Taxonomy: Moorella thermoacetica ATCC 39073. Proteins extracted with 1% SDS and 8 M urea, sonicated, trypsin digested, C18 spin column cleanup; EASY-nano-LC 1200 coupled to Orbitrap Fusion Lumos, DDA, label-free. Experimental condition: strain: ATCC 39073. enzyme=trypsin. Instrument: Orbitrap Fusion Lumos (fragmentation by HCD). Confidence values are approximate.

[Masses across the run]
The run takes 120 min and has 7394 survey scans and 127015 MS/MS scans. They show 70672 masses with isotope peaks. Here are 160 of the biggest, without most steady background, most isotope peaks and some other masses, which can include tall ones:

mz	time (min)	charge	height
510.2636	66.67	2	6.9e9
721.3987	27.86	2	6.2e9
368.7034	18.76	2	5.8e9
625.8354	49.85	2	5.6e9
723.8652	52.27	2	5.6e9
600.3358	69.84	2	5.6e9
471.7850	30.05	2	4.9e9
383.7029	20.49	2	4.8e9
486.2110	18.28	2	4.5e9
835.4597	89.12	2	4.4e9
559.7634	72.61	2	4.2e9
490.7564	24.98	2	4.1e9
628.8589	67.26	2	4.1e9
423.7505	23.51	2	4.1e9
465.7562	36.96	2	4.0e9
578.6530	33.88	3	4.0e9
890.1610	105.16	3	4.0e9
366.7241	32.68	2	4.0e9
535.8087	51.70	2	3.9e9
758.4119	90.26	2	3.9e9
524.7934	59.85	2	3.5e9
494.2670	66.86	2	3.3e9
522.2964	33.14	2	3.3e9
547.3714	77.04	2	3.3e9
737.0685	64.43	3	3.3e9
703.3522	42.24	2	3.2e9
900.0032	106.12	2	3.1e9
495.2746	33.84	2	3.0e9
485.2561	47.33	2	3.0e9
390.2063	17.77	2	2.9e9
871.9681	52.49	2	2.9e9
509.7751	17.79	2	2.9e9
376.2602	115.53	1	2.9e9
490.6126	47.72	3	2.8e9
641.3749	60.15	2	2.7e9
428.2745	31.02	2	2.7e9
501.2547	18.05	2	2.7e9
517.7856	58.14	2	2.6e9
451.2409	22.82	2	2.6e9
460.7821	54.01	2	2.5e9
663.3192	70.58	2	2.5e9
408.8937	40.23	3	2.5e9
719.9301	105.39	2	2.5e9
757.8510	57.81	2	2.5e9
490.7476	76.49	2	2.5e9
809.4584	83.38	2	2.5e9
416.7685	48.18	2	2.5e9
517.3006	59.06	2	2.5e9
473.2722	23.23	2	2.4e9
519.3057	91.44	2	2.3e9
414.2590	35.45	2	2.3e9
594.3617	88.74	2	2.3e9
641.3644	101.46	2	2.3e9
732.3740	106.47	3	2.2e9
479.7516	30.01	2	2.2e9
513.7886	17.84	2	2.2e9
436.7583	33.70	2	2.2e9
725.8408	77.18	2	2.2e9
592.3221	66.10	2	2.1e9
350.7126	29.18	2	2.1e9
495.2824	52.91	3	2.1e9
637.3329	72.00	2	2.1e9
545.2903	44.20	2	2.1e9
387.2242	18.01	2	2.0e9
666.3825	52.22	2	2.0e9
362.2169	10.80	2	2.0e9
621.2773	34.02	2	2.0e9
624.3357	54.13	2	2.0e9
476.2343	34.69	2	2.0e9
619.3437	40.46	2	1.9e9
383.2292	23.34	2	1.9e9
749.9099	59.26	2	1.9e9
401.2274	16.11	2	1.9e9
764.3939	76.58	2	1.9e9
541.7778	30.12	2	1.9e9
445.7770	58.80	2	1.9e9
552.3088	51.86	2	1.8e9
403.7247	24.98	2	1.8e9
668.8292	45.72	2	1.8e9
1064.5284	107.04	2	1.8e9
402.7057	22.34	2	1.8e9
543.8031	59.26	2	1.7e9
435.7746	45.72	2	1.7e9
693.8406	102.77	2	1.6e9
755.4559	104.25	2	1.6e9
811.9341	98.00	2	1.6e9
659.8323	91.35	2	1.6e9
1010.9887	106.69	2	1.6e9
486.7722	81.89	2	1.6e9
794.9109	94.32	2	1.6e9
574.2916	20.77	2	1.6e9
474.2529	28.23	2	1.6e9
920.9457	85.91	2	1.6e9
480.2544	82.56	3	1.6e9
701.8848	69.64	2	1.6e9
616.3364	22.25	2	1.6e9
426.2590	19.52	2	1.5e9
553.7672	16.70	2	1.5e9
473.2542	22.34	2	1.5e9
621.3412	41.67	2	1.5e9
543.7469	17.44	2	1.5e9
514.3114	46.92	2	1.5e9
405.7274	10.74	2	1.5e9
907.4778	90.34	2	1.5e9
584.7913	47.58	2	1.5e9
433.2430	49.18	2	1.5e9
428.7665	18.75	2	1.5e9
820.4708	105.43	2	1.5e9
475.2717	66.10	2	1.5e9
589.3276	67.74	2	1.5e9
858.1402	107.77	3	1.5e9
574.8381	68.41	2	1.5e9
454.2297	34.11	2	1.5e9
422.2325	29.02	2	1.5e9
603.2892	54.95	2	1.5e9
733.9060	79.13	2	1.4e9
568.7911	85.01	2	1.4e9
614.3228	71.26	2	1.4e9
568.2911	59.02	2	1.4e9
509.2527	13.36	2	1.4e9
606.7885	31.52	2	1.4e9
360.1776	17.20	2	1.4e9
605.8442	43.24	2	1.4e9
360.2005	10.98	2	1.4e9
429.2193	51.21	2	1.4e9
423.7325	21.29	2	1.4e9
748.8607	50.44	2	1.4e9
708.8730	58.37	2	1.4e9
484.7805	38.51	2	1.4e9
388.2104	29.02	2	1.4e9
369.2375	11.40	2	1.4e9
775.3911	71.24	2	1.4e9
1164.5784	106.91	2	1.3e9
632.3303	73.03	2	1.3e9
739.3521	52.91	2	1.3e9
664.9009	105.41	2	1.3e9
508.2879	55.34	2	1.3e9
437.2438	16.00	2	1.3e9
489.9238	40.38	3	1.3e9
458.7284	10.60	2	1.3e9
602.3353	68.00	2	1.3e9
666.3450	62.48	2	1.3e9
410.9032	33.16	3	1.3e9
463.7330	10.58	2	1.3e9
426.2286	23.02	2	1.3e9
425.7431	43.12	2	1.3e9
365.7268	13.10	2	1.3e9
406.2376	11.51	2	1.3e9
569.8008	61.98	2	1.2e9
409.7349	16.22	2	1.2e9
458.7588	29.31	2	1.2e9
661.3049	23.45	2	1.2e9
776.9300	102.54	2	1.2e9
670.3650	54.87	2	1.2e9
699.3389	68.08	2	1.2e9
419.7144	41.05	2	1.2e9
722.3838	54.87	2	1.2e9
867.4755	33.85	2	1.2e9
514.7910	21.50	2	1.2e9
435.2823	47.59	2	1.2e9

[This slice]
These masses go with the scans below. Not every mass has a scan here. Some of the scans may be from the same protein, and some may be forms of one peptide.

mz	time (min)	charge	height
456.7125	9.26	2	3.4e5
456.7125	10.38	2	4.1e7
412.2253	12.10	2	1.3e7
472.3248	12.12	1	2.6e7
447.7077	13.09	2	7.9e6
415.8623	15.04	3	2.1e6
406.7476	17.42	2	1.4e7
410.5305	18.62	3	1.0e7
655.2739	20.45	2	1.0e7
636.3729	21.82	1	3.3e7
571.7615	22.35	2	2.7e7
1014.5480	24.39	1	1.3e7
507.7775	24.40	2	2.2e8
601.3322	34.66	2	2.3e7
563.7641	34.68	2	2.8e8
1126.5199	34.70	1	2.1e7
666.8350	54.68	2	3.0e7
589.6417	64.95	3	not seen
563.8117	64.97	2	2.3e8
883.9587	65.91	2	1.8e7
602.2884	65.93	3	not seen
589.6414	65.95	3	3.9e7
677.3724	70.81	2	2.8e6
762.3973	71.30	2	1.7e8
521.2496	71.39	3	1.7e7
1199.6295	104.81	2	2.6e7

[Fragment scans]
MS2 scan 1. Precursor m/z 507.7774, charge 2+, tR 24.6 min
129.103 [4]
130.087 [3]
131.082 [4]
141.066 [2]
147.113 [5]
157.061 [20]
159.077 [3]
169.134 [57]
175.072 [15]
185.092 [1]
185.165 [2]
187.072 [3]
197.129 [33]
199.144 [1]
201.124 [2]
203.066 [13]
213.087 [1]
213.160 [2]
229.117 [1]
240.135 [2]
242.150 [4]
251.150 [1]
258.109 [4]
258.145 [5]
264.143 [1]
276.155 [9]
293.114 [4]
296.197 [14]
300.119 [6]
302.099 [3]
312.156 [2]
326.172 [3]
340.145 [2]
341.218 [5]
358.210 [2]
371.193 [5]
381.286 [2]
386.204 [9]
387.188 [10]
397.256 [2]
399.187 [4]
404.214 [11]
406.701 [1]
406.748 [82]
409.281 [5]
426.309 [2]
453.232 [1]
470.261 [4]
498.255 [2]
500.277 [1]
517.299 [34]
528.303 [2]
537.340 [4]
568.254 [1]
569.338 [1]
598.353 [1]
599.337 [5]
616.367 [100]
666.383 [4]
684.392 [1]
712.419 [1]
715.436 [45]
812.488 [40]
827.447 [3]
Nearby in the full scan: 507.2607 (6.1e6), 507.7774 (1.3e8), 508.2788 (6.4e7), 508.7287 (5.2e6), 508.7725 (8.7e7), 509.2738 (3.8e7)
Proposed sequence: SDPVVLQEK
Confidence: 99%
Protein: 4Fe-4S ferredoxin, iron-sulfur binding protein (Moth_1109, Q2RJG6)
Identified fragments: y5 (616.367) | y7++ (406.748) | internal PV-CO (169.134) | y6 (715.436) | y7 (812.488) | y4 (517.299) | internal PV (197.129) | a2 (175.072) | internal PVV (296.197) | b2 (203.066) | y3 (404.214) | y3-NH3 (387.188) | y2 (276.155) | y3-H2O (386.204) | b3 (300.119) | y1 (147.113) | y2-H2O (258.145) | a4 (371.193) | internal VLQ (341.218) | y5-NH3 (599.337) | internal PVVL (409.281) | y1-H2O (129.103) | internal PVVLQ (537.340) | internal PVVLQE (666.383) | a5 (470.261) | internal LQ (242.150) | internal QE (258.109) | b4 (399.187) | y1-NH3 (130.087) | internal VL (213.160) | internal DPV (312.156) | b5 (498.255) | internal VL-CO (185.165) | internal VV (199.144) | y4-NH3 (500.277) | y5-H2O (598.353) | internal DP (213.087) | internal DP-CO (185.092)
Another precursor seems to contribute: GEDLAMHIK/2 at m/z 507.26, with b2 (187.072) | b3 (302.099) | y3 (397.256) | y6 (712.419) | y7 (827.447)

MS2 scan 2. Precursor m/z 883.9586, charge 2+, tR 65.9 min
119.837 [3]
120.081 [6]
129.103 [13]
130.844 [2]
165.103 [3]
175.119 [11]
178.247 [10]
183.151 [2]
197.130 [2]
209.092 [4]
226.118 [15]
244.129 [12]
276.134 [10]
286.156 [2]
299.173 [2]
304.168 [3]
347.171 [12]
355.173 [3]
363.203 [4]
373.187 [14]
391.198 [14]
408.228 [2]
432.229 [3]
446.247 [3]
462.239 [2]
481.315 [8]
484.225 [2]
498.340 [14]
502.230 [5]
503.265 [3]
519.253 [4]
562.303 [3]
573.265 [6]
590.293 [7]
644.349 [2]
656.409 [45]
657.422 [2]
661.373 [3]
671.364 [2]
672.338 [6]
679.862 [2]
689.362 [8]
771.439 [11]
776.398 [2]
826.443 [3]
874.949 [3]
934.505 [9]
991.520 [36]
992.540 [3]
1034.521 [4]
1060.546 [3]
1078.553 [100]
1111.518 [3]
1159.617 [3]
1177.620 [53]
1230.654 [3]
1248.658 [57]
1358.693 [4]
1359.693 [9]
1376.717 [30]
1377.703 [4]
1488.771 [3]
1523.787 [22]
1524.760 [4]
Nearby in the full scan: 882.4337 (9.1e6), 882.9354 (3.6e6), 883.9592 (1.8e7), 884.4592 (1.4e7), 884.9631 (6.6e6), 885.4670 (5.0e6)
Proposed sequence: DKFQAVSGYDGTPLLR
Confidence: 99%
Protein: 4Fe-4S ferredoxin, iron-sulfur binding protein (Moth_1109, Q2RJG6)
Identified fragments: y10 (1078.553) | y12 (1248.658) | y11 (1177.620) | y6 (656.409) | y9 (991.520) | y13 (1376.717) | y14 (1523.787) | b2-H2O (226.118) | b3 (391.198) | b3-H2O (373.187) | y4 (498.340) | internal FQA (347.171) | b2 (244.129) | y1 (175.119) | y7 (771.439) | internal FQ (276.134) | y8 (934.505) | y13-NH3 (1359.693) | b6 (689.362) | y4-NH3 (481.315) | b5 (590.293) | b5-NH3 (573.265) | b6-NH3 (672.338) | immonium F (120.081) | b4-NH3 (502.230) | a3 (363.203) | b4 (519.253) | y10-H2O (1060.546) | y12-H2O (1230.654) | y11-H2O (1159.617) | y15++ (826.443) | p-H2O++ (874.949) | b7 (776.398) | y13-H2O++ (679.862) | internal QAV (299.173)

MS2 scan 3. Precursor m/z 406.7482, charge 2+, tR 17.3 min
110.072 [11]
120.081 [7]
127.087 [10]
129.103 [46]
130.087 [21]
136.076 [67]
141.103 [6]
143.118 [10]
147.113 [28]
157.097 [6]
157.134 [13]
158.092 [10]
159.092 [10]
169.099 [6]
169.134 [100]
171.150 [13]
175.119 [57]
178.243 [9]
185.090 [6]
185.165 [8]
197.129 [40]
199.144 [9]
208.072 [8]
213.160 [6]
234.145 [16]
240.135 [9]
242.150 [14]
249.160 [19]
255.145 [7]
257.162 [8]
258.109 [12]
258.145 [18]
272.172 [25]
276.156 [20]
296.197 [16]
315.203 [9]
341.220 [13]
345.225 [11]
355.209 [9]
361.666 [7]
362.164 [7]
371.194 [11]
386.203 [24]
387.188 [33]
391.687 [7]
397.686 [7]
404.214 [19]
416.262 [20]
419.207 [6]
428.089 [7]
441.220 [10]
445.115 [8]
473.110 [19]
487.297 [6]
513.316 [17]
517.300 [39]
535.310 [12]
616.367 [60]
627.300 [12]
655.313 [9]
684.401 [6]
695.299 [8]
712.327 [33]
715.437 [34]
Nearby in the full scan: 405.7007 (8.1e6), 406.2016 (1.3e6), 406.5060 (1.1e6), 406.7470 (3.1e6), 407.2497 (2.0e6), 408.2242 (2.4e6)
Compared with scan 1, the neutral mass is about 202.06 Da lighter. Recurring here: that scan's y1, y2, y3, y4, y5 and y6. Moved by the same mass: that scan's b4 to 197.129 (b2 here), b5 to 296.197 (b3 here).
Proposed sequence: PVVLQEK
Confidence: 99%
Protein: 4Fe-4S ferredoxin, iron-sulfur binding protein (Moth_1109, Q2RJG6)
Identified fragments: a2 (169.134) | y5 (616.367) | y1-H2O (129.103) | b2 (197.129) | y4 (517.300) | y6 (715.437) | y3-NH3 (387.188) | y1 (147.113) | y3-H2O (386.203) | y1-NH3 (130.087) | y2 (276.156) | y3 (404.214) | y2-H2O (258.145) | b3 (296.197) | internal VLQ (341.220) | internal LQE (371.194)

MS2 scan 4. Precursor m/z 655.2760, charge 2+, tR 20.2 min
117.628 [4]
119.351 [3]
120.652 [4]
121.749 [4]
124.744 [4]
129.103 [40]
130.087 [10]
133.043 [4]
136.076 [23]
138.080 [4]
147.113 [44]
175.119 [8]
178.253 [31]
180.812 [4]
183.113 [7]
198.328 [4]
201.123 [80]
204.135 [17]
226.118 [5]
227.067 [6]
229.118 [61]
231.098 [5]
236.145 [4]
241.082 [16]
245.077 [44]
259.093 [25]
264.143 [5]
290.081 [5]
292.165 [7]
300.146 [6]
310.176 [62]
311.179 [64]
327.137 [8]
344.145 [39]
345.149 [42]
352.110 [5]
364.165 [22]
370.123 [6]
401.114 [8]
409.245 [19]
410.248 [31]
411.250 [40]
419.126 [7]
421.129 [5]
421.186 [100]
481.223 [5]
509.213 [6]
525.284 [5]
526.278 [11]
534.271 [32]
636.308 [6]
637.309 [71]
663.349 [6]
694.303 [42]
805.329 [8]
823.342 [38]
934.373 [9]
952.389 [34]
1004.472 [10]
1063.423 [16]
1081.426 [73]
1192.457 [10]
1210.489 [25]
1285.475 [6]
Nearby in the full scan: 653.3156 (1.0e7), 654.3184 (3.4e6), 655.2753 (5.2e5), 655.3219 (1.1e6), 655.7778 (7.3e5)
Proposed sequence: VEEEEC(+57.02)IGC(+57.02)GK
Confidence: 99%
Protein: 4Fe-4S ferredoxin, iron-sulfur binding protein (Moth_1109, Q2RJG6)
Identified fragments: y4 (421.186) | a2 (201.123) | y9 (1081.426) | b2 (229.118) | y1 (147.113) | y6 (694.303) | y1-H2O (129.103) | y7 (823.342) | y8 (952.389) | y5 (534.271) | internal EE (259.093) | y3 (364.165) | y2 (204.135) | y9-H2O (1063.423) | internal EE-H2O (241.082) | y1-NH3 (130.087) | y10-H2O (1192.457) | y8-H2O (934.373) | y7-H2O (805.329) | internal EEC(+57.02)-H2O (401.114) | internal EEC(+57.02) (419.126) | internal EC(+57.02) (290.081) | internal EE-CO (231.098) | immonium C(cam) (133.043)

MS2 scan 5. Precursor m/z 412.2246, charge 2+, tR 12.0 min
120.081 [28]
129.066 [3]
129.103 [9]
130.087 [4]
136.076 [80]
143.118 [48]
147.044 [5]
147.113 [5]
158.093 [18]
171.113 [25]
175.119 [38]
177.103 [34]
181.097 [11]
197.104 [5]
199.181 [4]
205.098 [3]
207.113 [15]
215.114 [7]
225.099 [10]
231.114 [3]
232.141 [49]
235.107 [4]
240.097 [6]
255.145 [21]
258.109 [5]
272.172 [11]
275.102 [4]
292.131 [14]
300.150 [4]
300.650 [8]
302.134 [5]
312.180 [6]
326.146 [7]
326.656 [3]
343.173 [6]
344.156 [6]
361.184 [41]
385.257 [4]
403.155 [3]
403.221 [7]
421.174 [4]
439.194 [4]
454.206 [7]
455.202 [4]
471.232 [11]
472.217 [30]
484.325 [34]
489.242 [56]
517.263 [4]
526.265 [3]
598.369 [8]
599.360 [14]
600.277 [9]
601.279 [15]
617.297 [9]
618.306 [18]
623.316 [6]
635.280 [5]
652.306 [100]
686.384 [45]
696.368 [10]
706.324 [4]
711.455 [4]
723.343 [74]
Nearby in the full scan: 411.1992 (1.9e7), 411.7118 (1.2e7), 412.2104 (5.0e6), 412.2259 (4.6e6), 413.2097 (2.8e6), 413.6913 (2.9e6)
Proposed sequence: HSDVLPR
Confidence: 99%
Protein: 4Fe-4S ferredoxin, iron-sulfur binding protein (Moth_1109, Q2RJG6)
Identified fragments: y6 (686.384) | y1 (175.119) | y4 (484.325) | y2-NH3 (255.145) | y1-NH3 (158.093) | y2 (272.172) | b2 (225.099) | p-H2O++ (403.221) | a2 (197.104) | internal SDV (302.134) | y3 (385.257) | b4 (439.194)

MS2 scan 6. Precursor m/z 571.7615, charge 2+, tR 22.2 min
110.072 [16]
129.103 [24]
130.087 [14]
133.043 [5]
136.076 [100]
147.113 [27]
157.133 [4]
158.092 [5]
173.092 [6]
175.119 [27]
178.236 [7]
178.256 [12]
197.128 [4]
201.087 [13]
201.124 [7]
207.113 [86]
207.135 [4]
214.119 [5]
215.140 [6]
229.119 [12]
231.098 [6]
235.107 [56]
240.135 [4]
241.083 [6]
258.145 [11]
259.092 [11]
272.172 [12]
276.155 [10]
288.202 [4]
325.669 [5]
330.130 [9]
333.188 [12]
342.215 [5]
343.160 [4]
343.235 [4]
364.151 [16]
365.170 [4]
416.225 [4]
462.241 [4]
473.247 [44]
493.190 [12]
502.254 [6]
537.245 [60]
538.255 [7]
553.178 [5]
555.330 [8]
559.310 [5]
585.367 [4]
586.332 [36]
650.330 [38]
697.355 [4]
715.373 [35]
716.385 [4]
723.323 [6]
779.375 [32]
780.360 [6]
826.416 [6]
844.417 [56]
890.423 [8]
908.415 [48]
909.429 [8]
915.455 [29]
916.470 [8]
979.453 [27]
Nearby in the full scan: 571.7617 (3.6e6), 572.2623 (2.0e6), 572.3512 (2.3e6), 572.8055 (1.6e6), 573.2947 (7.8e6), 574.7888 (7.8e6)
Proposed sequence: YAEEIGM(+15.99)GTR
Confidence: 99%
Protein: 4Fe-4S ferredoxin, iron-sulfur binding protein (Moth_1109, Q2RJG6)
Identified fragments: immonium Y (136.076) | a2 (207.113) | y5 (537.245) | y8-CH4SO (844.417) | b2 (235.107) | y8 (908.415) | y5-CH4SO (473.247) | y6 (650.330) | y6-CH4SO (586.332) | y7-CH4SO (715.373) | y7 (779.375) | y9-CH4SO (915.455) | y9 (979.453) | y1 (175.119) | b3 (364.151) | internal AE (201.087) | b4 (493.190) | y3 (333.188) | internal EE (259.092) | internal AEE (330.130) | internal EE-CO (231.098) | internal EE-H2O (241.083) | internal AE-CO (173.092) | y6++ (325.669) | y1-NH3 (158.092) | y4-CH4SO (416.225)

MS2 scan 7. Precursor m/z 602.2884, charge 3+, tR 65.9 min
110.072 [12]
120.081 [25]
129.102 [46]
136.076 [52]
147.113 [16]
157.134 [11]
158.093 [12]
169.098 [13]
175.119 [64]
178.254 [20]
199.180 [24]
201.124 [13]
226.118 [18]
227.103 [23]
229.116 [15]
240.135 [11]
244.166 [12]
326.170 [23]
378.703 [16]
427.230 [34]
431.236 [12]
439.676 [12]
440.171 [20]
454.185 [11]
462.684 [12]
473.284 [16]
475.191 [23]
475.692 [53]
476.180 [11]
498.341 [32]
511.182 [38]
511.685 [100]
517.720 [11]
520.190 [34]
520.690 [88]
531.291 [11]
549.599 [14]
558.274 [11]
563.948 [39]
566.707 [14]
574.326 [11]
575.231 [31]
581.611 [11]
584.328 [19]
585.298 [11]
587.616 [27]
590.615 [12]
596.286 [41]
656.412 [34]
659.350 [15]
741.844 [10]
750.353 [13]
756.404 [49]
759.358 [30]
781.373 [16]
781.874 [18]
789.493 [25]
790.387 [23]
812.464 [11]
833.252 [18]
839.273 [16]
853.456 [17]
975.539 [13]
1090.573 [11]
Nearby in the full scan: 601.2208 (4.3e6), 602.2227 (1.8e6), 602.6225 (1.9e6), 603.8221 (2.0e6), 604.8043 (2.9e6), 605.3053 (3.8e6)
Proposed sequence: DKFQAVSGYDGTPLLR and a calcium ion in place of two protons (+37.947 Da), position not fixed by the fragments
Confidence: 30%
Protein: 4Fe-4S ferredoxin, iron-sulfur binding protein (Moth_1109, Q2RJG6), if the peptide is right
Identified fragments: y1 (175.119) | immonium Y (136.076) | p-H2O+++ (596.286) | y15+++ (563.948) | y6 (656.412) | y4 (498.341) | b10++ (575.231) | immonium F (120.081) | b2-NH3 (227.103) | y14++ iso1 (781.874) | b2-H2O (226.118) | y14++ (781.373) | y1-NH3 (158.093)

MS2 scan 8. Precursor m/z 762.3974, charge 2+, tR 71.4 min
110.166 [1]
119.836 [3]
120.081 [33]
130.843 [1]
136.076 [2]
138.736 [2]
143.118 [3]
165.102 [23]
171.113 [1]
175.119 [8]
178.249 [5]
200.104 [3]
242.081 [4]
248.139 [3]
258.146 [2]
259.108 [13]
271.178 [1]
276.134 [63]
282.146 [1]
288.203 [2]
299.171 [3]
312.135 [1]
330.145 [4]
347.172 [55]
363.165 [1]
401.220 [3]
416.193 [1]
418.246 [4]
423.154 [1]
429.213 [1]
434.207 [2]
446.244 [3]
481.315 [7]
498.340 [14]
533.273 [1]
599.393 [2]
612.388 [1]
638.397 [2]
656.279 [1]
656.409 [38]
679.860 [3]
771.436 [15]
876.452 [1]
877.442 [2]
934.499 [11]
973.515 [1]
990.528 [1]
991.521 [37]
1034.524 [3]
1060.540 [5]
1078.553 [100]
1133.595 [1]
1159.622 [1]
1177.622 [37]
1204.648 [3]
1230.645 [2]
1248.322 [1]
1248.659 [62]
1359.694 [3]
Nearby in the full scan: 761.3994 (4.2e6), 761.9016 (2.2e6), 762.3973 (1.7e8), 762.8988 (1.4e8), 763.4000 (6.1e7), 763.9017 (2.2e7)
Against scan 2, the neutral mass is about 243.12 Da lighter. Recurring here: that scan's y4, y6, y7, y8, y9, y10, y11 and y12. Moved by the same mass: scan 2's b4 to 276.134 (b2 here), b5 to 347.172 (b3 here), b6 to 446.244 (b4 here), b7 to 533.273 (b5 here).
Proposed sequence: FQAVSGYDGTPLLR
Confidence: 99%
Protein: 4Fe-4S ferredoxin, iron-sulfur binding protein (Moth_1109, Q2RJG6)
Identified fragments: y10 (1078.553) | b2 (276.134) | y12 (1248.659) | b3 (347.172) | y6 (656.409) | y9 (991.521) | y11 (1177.622) | immonium F (120.081) | y7 (771.436) | y4 (498.340) | b2-NH3 (259.108) | y8 (934.499) | y1 (175.119) | y4-NH3 (481.315) | y10-H2O (1060.540) | a4 (418.246) | b3-NH3 (330.145) | internal QAV (299.171) | b4 (446.244) | a2 (248.139) | y13-H2O++ (679.860) | internal QA (200.104) | internal AV-CO (143.118) | y13-NH3 (1359.694) | y12-H2O (1230.645) | y2 (288.203) | internal AVS (258.146) | y5 (599.393) | y6-H2O (638.397) | immonium Y (136.076) | b4-NH3 (429.213) | internal AV (171.113) | y2-NH3 (271.178) | y9-H2O (973.515) | b5 (533.273) | internal SGYD (423.154)

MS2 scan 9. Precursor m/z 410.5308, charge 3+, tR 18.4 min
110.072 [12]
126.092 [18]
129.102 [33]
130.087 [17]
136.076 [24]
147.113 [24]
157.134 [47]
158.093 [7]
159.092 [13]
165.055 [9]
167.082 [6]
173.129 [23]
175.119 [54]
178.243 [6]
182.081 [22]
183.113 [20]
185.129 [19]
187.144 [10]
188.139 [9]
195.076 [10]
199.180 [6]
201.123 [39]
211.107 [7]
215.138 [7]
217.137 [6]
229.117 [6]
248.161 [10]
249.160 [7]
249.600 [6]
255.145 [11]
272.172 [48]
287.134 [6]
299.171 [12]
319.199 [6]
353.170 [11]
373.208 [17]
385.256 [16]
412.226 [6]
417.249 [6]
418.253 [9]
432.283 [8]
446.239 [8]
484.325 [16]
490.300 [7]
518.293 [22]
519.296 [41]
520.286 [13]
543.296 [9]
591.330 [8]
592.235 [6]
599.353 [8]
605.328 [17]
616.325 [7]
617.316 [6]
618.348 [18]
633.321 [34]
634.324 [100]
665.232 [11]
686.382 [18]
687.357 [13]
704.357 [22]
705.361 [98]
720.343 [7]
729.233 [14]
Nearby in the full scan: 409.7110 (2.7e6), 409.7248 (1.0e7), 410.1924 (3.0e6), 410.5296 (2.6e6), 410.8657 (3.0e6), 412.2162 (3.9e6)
Compared with scan 5, the neutral mass is about 406.14 Da heavier. Recurring here: that scan's y1, y2, y3, y4 and y6.
Proposed sequence: QMM(+15.99)HSDVLPR
Confidence: 60%
Next best: QM(+15.99)MHSDVLPR, probability 40%
The site of the modification is ambiguous.
Protein: 4Fe-4S ferredoxin, iron-sulfur binding protein (Moth_1109, Q2RJG6)
Identified fragments for the first candidate: y1 (175.119) | y2 (272.172) | y6 (686.382) | y4 (484.325) | y3 (385.256) | b6-NH3 (729.233) | immonium H (110.072) | y2-NH3 (255.145) | y5 (599.353) | y1-NH3 (158.093) | y7++ (412.226)

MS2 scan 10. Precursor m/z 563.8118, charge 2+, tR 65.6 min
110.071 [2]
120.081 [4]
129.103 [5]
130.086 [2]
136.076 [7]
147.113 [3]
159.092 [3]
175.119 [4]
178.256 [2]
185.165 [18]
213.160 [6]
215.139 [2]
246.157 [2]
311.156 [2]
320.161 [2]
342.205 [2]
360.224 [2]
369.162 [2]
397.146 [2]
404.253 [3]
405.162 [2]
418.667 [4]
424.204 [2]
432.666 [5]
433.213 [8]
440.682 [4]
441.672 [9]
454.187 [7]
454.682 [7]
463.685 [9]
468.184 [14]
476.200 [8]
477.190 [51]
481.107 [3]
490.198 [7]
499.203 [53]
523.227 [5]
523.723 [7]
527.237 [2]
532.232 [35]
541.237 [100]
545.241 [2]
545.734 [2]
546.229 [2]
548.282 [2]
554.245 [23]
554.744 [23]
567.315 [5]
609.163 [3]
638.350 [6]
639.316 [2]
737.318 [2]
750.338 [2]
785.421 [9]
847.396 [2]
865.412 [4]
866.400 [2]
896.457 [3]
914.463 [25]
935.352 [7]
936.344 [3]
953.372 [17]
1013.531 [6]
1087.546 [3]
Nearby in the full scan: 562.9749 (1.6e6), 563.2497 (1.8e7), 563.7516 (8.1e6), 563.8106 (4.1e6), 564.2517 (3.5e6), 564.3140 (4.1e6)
Proposed sequence: IVEFAYGSLK
Confidence: 99%
Protein: 4Fe-4S ferredoxin, iron-sulfur binding protein (Moth_1109, Q2RJG6)
Identified fragments: y8 (914.463) | a2 (185.165) | y7 (785.421) | immonium Y (136.076) | y9 (1013.531) | b2 (213.160) | y6 (638.350) | y1-H2O (129.103) | y5 (567.315) | immonium F (120.081) | y4 (404.253) | y8-H2O (896.457) | y1 (147.113) | y1-NH3 (130.086) | b3 (342.205)

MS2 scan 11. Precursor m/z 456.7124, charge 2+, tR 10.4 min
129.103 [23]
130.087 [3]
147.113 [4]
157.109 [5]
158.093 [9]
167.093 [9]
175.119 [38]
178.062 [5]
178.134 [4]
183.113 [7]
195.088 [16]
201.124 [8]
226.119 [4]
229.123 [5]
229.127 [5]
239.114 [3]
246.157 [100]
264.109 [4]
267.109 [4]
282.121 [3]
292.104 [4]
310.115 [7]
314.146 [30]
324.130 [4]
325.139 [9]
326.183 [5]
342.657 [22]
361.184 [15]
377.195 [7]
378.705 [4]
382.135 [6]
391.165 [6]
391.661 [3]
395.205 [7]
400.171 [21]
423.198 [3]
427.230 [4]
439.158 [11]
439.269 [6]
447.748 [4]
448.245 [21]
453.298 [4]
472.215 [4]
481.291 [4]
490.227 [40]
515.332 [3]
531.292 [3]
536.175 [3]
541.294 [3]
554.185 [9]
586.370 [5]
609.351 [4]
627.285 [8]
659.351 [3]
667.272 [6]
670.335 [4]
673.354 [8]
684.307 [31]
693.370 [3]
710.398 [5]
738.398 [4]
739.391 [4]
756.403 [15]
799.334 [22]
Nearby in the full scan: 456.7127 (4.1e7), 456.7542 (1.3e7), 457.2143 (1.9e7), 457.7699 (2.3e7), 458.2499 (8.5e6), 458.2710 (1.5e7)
Proposed sequence: LDGHEDAR
Confidence: 99%
Protein: 4Fe-4S ferredoxin, iron-sulfur binding protein (Moth_1109, Q2RJG6)
Identified fragments: y2 (246.157) | y4 (490.227) | y1 (175.119) | y6 (684.307) | y5++ (314.146) | y7 (799.334) | y6++ (342.657) | y7++ (400.171) | internal GH (195.088) | y3 (361.184) | internal DGHE (439.158) | y1-NH3 (158.093) | internal GH-CO (167.093) | y5 (627.285) | a2 (201.124) | internal DGH (310.115) | a4 (395.205) | internal HED (382.135) | y7-H2O++ (391.165) | b6 (667.272) | y2-NH3 (229.127) | y1-H2O (157.109) | internal GHE (324.130) | y4-H2O (472.215) | internal HE (267.109) | internal HE-CO (239.114) | y7-NH3++ (391.661) | b4 (423.198)
Another precursor seems to contribute: RPQVQER/2 at m/z 456.75, with b4 (481.291) | y4 (531.292) | b5 (609.351) | y5 (659.351) | y6 (756.403)

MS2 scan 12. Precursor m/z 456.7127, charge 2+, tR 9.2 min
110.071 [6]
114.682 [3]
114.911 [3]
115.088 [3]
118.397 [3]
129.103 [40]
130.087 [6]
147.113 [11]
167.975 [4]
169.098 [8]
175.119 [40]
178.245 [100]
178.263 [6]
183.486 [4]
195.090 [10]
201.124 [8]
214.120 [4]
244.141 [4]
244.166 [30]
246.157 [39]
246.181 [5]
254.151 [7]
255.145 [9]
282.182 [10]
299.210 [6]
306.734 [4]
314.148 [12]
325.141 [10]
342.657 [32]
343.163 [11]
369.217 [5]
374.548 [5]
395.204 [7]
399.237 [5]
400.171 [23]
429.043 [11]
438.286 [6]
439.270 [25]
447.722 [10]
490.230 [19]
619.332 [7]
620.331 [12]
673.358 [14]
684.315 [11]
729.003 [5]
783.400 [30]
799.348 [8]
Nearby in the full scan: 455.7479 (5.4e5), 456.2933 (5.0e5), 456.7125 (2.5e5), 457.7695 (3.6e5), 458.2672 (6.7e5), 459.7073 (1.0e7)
Same precursor as scan 11. Recurring here: that scan's y1, y2, y4, y5++, y6, y6++, y7 and y7++.
Proposed sequence: LDGHEDAR
Confidence: 98%
Protein: 4Fe-4S ferredoxin, iron-sulfur binding protein (Moth_1109, Q2RJG6)
Identified fragments: y1 (175.119) | y2 (246.157) | y6++ (342.657) | y7++ (400.171) | y4 (490.230) | y5++ (314.148) | y6 (684.315) | a2 (201.124) | y7 (799.348) | immonium H (110.071)

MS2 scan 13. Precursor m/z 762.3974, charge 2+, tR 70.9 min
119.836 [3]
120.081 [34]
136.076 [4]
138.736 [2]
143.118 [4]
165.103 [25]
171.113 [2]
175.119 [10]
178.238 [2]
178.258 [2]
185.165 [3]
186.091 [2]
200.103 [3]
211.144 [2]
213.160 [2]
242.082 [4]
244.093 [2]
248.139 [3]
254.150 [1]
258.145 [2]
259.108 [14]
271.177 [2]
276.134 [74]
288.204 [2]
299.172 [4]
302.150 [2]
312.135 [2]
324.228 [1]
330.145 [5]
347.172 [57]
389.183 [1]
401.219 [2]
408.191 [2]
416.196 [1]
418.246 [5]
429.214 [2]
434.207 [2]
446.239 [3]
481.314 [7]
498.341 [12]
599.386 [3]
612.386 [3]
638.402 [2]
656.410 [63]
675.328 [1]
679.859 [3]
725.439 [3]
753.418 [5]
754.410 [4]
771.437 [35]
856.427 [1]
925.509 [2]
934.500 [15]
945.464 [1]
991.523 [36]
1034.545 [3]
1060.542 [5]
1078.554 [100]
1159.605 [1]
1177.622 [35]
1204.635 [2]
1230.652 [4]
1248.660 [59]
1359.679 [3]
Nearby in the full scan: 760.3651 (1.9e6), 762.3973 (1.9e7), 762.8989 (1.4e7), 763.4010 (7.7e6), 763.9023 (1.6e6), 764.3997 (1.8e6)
The same precursor as scan 8 and at about the same time. The peaks in common include scan 8's y5, y6, y7, y8, y9, y10, y11 and y12.
Proposed sequence: FQAVSGYDGTPLLR
Confidence: 99%
Protein: 4Fe-4S ferredoxin, iron-sulfur binding protein (Moth_1109, Q2RJG6)
Identified fragments: y10 (1078.554) | b2 (276.134) | y6 (656.410) | y12 (1248.660) | b3 (347.172) | y9 (991.523) | y11 (1177.622) | y7 (771.437) | immonium F (120.081) | y8 (934.500) | b2-NH3 (259.108) | y4 (498.341) | y1 (175.119) | y4-NH3 (481.314) | y10-H2O (1060.542) | a4 (418.246) | b3-NH3 (330.145) | immonium Y (136.076) | y7-NH3 (754.410) | internal QAV (299.172) | internal AV-CO (143.118) | y12-H2O (1230.652) | y13-H2O++ (679.859) | y5 (599.386) | internal QA (200.103) | b4 (446.239) | a2 (248.139) | internal AV (171.113) | y6-H2O (638.402) | y2 (288.204) | internal AVS (258.145) | b4-NH3 (429.214) | internal PL (211.144) | y2-NH3 (271.177) | internal PLL (324.228) | y11-H2O (1159.605)

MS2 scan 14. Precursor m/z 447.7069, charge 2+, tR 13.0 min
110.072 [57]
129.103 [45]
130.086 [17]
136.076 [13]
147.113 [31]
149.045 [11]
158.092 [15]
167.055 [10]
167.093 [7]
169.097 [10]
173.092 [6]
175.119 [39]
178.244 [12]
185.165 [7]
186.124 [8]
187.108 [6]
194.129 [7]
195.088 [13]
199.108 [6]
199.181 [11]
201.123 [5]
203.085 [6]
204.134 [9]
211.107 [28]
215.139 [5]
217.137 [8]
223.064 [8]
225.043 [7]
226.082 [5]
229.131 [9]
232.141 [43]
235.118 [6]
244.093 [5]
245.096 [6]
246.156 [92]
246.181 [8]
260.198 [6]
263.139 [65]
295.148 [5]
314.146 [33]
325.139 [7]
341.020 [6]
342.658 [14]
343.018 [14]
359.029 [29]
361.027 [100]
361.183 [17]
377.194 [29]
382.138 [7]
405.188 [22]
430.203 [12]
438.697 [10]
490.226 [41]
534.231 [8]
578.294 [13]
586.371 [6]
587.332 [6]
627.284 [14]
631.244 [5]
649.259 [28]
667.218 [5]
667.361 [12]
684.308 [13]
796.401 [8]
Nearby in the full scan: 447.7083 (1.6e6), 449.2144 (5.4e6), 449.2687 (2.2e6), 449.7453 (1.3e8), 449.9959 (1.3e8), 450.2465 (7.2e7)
Against scan 11, the neutral mass is about 18.01 Da lighter. Recurring here: scan 11's y1, y2, y3, y4, y5, y5++, y6 and y6++. Moved by the same mass: scan 11's b4 to 405.188, b6 to 649.259.
Proposed sequence: LD(-18.01)GHEDAR
Confidence: 90%
Protein: 4Fe-4S ferredoxin, iron-sulfur binding protein (Moth_1109, Q2RJG6)
Identified fragments: y2 (246.156) | immonium H (110.072) | y4 (490.226) | y1 (175.119) | y5++ (314.146) | a4 (377.194) | b2 (211.107) | b6 (649.259) | b4 (405.188) | y3 (361.183) | y1-NH3 (158.092) | y6++ (342.658) | y5 (627.284) | y6 (684.308) | internal GH (195.088) | p-H2O++ (438.697) | y2-NH3 (229.131) | b5 (534.231) | internal GH-CO (167.093) | internal HED (382.138) | b6-H2O (631.244)

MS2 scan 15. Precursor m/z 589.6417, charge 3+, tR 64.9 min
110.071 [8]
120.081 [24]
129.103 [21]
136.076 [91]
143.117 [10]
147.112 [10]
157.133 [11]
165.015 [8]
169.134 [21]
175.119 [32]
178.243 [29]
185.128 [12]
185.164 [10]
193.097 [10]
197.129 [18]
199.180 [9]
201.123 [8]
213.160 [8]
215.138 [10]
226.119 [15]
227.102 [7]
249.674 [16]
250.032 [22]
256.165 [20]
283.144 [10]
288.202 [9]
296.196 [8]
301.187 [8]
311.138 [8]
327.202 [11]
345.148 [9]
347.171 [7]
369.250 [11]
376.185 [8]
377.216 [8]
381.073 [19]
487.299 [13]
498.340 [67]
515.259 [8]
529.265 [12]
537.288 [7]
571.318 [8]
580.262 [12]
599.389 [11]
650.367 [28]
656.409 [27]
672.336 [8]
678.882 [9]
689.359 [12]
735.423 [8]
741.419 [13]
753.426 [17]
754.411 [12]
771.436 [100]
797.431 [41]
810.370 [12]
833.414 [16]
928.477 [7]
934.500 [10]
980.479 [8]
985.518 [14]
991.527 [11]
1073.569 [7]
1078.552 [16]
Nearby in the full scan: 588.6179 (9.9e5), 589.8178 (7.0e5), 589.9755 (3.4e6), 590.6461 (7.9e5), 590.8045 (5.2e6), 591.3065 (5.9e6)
The same neutral mass as scan 2, at another charge. Recurring here: that scan's b6, y1, y4, y6, y7, y8, y9 and y10.
Proposed sequence: DKFQAVSGYDGTPLLR
Confidence: 98%
Protein: 4Fe-4S ferredoxin, iron-sulfur binding protein (Moth_1109, Q2RJG6)
Identified fragments: y7 (771.436) | immonium Y (136.076) | y4 (498.340) | y1 (175.119) | y6 (656.409) | immonium F (120.081) | y7-H2O (753.426) | y4++ (249.674) | y10 (1078.552) | b8 (833.414) | b2-H2O (226.119) | b6 (689.359) | y7-NH3 (754.411) | y5 (599.389) | y9 (991.527) | y8 (934.500) | y2 (288.202) | b6-NH3 (672.336) | y7-H2O++ (377.216) | b2-NH3 (227.102) | internal FQA (347.171)

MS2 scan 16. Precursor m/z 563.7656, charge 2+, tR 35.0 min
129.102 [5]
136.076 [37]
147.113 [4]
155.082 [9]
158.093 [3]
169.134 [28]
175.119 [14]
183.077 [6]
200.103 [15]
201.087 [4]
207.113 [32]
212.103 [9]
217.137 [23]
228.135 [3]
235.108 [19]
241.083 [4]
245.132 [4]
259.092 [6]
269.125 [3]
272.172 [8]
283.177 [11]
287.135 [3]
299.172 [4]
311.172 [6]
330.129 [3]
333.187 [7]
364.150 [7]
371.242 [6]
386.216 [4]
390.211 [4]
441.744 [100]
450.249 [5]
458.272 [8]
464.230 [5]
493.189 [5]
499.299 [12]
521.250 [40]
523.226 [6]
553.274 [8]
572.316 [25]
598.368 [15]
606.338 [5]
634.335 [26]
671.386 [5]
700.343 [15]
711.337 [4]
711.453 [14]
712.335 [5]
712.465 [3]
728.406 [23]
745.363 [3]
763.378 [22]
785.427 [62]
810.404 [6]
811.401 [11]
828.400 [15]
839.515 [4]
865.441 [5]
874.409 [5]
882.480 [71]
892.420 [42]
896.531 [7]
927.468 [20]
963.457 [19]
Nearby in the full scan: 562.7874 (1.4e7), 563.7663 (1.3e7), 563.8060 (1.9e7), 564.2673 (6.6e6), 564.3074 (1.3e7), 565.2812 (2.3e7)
Against scan 6, this peptide measures about 15.99 Da lighter. Recurring here: that scan's b2, b3, b4, y1 and y3. Shifted by that mass: scan 6's y5 to 521.250, y6 to 634.335, y7 to 763.378, y8 to 892.420, y9 to 963.457.
Proposed sequence: YAEEIGMGTR
Confidence: 99%
Protein: 4Fe-4S ferredoxin, iron-sulfur binding protein (Moth_1109, Q2RJG6)
Identified fragments: y8 (892.420) | y5 (521.250) | immonium Y (136.076) | a2 (207.113) | y6 (634.335) | y7 (763.378) | b2 (235.108) | y9 (963.457) | y1 (175.119) | y3 (333.187) | b3 (364.150) | y8-H2O (874.409) | b4 (493.189) | y4 (464.230) | internal AEE (330.129) | y7-H2O (745.363) | y1-NH3 (158.093)
Another precursor seems to contribute: LMPGGVNSPVR/2 at m/z 563.81, with b2 (245.132) | y3 (371.242) | y4 (458.272) | y5 (572.316) | y6 (671.386) | y7 (728.406) | y8 (785.427) | y9 (882.480)

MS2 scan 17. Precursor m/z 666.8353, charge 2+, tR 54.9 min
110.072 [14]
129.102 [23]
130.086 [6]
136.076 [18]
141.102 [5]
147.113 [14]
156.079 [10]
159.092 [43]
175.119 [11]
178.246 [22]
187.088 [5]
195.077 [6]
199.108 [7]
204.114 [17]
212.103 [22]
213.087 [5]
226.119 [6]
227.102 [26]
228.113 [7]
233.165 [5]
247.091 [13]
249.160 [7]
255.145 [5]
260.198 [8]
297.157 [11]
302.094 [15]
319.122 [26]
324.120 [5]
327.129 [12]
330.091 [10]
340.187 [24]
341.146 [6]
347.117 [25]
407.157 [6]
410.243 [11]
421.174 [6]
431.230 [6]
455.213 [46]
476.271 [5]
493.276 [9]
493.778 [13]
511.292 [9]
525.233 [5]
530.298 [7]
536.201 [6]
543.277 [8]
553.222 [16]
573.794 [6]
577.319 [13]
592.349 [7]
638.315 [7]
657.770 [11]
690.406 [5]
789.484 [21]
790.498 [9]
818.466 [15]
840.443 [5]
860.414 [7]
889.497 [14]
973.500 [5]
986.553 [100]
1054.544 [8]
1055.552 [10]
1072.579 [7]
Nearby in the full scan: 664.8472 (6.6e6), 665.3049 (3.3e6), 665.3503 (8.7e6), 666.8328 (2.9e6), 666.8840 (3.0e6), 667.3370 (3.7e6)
Proposed sequence: WC(+57.02)PAGAITVTEK
Confidence: 99%
Protein: 4Fe-4S ferredoxin, iron-sulfur binding protein (Moth_1109, Q2RJG6)
Identified fragments: y10 (986.553) | immonium W (159.092) | a2 (319.122) | b2 (347.117) | y1-H2O (129.102) | y8 (818.466) | y1 (147.113) | y9 (889.497) | y10++ (493.778) | y5 (577.319) | internal PAGAI (410.243) | internal PAGA (297.157) | internal PAG (226.119) | y1-NH3 (130.086) | y11++ (573.794) | y6 (690.406) | y4 (476.271)
Another precursor seems to contribute: KLDADPGYLVIK/2 at m/z 666.38, with y2 (260.198) | b5 (543.277) | y7 (789.484) | b8 (860.414) | b9 (973.500)

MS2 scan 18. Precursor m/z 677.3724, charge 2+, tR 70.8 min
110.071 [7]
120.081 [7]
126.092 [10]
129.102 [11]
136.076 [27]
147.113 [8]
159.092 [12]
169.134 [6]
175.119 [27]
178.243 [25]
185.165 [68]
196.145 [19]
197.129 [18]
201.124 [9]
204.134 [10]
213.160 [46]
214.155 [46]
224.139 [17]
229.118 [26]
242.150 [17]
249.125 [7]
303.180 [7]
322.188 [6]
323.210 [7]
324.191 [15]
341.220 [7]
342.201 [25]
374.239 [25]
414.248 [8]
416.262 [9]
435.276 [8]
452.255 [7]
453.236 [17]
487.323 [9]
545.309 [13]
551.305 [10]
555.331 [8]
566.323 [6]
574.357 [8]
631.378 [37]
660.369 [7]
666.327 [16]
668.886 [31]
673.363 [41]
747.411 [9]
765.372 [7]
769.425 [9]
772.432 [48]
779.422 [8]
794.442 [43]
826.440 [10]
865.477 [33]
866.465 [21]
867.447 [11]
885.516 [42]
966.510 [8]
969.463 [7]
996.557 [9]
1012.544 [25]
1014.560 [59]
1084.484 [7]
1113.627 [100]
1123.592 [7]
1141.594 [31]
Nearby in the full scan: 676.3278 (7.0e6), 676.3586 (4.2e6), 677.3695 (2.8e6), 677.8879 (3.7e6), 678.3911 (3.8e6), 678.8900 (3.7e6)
Against scan 10, the neutral mass is about 227.12 Da heavier. Recurring here: that scan's b2, b3 and y1. Shifted by that mass: that scan's y4 to 631.378 (y6 here), y5 to 794.442 (y7 here), y6 to 865.477 (y8 here), y7 to 1012.544 (y9 here), y8 to 1141.594 (y10 here).
Proposed sequence: IVEFAYGSLK(+42.01)GK
Confidence: 90%
Protein: 4Fe-4S ferredoxin, iron-sulfur binding protein (Moth_1109, Q2RJG6)
Identified fragments: a2 (185.165) | b2 (213.160) | y7 (794.442) | y6 (631.378) | y8 (865.477) | y10 (1141.594) | immonium Y (136.076) | y9 (1012.544) | b3 (342.201) | y3 (374.239) | b3-H2O (324.191) | y1-H2O (129.102) | y2 (204.134) | immonium K(ac)-NH3 (126.092) | y4 (487.323) | y1 (147.113) | y5 (574.357) | immonium F (120.081) | internal LK(+42.01)G (341.220)

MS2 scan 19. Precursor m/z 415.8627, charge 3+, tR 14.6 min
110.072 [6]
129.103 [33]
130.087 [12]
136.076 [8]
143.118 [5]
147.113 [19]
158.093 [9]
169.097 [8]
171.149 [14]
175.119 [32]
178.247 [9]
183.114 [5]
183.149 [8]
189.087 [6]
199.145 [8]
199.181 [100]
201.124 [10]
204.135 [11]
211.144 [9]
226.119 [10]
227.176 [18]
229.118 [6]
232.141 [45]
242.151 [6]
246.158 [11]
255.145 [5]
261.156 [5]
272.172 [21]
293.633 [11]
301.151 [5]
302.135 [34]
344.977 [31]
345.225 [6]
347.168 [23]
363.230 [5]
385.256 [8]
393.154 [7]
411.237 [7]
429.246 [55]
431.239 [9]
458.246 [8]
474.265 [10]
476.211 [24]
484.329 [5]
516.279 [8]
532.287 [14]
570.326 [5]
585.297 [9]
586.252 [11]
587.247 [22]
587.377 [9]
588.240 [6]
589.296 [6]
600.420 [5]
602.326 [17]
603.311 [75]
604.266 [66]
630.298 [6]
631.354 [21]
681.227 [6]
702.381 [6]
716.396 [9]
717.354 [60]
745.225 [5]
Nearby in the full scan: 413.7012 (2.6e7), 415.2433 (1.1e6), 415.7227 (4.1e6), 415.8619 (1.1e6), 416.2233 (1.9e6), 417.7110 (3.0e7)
Compared with scan 5, this peptide measures about 422.13 Da heavier. Recurring here: scan 5's y1, y2, y3 and y4.
Proposed sequence: QM(+15.99)M(+15.99)HSDVLPR
Confidence: 90%
Protein: 4Fe-4S ferredoxin, iron-sulfur binding protein (Moth_1109, Q2RJG6)
Identified fragments: y1 (175.119) | y2 (272.172) | y1-NH3 (158.093) | y3 (385.256) | immonium H (110.072) | y4 (484.329) | y2-NH3 (255.145) | b6-NH3 (745.225)

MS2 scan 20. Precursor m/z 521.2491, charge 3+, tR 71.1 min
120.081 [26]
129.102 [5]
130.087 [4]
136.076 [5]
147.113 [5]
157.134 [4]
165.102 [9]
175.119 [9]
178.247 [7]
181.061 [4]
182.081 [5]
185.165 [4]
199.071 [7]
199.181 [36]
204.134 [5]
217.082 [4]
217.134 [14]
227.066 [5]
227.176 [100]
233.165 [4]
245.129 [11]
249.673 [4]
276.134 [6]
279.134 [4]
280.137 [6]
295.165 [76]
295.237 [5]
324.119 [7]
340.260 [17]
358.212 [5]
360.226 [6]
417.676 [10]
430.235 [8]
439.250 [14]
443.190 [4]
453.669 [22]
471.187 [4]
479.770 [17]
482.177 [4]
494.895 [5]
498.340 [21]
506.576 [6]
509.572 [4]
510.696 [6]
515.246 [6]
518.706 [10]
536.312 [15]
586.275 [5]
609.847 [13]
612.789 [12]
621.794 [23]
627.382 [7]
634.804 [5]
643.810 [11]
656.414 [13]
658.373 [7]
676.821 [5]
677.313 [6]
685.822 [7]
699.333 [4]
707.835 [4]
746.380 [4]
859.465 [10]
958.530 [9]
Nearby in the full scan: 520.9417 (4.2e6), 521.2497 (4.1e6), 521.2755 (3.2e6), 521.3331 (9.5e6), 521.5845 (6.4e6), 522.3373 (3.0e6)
Proposed sequence: FQAVSGYDGTPLLR, carrying a calcium ion in place of two protons (+37.947 Da) at an undetermined site
Confidence: 40%
Protein: 4Fe-4S ferredoxin, iron-sulfur binding protein (Moth_1109, Q2RJG6), if the peptide is right
Identified fragments: immonium F (120.081) | y4 (498.340) | y6 (656.414) | y12++ (643.810) | y1 (175.119) | b2 (276.134) | y12-H2O++ (634.804) | immonium Y (136.076) | y4++ (249.673) | y13-NH3++ (699.333) | y13++ (707.835)

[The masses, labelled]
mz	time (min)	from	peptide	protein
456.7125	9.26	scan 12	LDGHEDAR	4Fe-4S ferredoxin, iron-sulfur binding protein (Q2RJG6)
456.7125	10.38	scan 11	LDGHEDAR	4Fe-4S ferredoxin, iron-sulfur binding protein (Q2RJG6)
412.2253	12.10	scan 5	HSDVLPR	4Fe-4S ferredoxin, iron-sulfur binding protein (Q2RJG6)
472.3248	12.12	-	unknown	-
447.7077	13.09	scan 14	LD(-18.01)GHEDAR	4Fe-4S ferredoxin, iron-sulfur binding protein (Q2RJG6)
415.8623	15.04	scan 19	QM(+15.99)M(+15.99)HSDVLPR	4Fe-4S ferredoxin, iron-sulfur binding protein (Q2RJG6)
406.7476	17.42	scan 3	PVVLQEK	4Fe-4S ferredoxin, iron-sulfur binding protein (Q2RJG6)
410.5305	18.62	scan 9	QMM(+15.99)HSDVLPR (site uncertain)	4Fe-4S ferredoxin, iron-sulfur binding protein (Q2RJG6)
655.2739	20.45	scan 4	VEEEEC(+57.02)IGC(+57.02)GK	4Fe-4S ferredoxin, iron-sulfur binding protein (Q2RJG6)
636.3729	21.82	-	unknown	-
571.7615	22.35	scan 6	YAEEIGM(+15.99)GTR	4Fe-4S ferredoxin, iron-sulfur binding protein (Q2RJG6)
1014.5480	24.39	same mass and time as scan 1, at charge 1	SDPVVLQEK	4Fe-4S ferredoxin, iron-sulfur binding protein (Q2RJG6)
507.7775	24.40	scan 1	SDPVVLQEK	4Fe-4S ferredoxin, iron-sulfur binding protein (Q2RJG6)
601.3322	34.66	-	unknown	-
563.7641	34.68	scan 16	YAEEIGMGTR	4Fe-4S ferredoxin, iron-sulfur binding protein (Q2RJG6)
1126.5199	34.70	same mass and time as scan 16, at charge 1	YAEEIGMGTR	4Fe-4S ferredoxin, iron-sulfur binding protein (Q2RJG6)
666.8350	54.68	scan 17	WC(+57.02)PAGAITVTEK	4Fe-4S ferredoxin, iron-sulfur binding protein (Q2RJG6)
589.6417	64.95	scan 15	DKFQAVSGYDGTPLLR	4Fe-4S ferredoxin, iron-sulfur binding protein (Q2RJG6)
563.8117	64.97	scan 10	IVEFAYGSLK	4Fe-4S ferredoxin, iron-sulfur binding protein (Q2RJG6)
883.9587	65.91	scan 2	DKFQAVSGYDGTPLLR	4Fe-4S ferredoxin, iron-sulfur binding protein (Q2RJG6)
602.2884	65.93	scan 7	DKFQAVSGYDGTPLLR with a calcium ion in place of two protons (+37.947 Da); the site is not settled (only a guess)	4Fe-4S ferredoxin, iron-sulfur binding protein (Q2RJG6), if the peptide is right
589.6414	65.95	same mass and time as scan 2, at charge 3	DKFQAVSGYDGTPLLR	4Fe-4S ferredoxin, iron-sulfur binding protein (Q2RJG6)
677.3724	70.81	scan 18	IVEFAYGSLK(+42.01)GK	4Fe-4S ferredoxin, iron-sulfur binding protein (Q2RJG6)
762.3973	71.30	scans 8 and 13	FQAVSGYDGTPLLR	4Fe-4S ferredoxin, iron-sulfur binding protein (Q2RJG6)
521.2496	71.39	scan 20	FQAVSGYDGTPLLR + a calcium ion in place of two protons (+37.947 Da) (site open) (only a guess)	4Fe-4S ferredoxin, iron-sulfur binding protein (Q2RJG6), if the peptide is right
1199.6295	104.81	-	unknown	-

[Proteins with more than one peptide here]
- Scans 1, 2, 3, 4, 5, 6, 8, 9, 10, 11, 12, 13, 14, 15, 16, 17, 18 and 19: 12 peptides of 4Fe-4S ferredoxin, iron-sulfur binding protein (Moth_1109, Q2RJG6). These scans cover residues 180-200, 204-215, 244-264 and 325-358 of its 365 residues. Scans 7 and 20 may belong here too.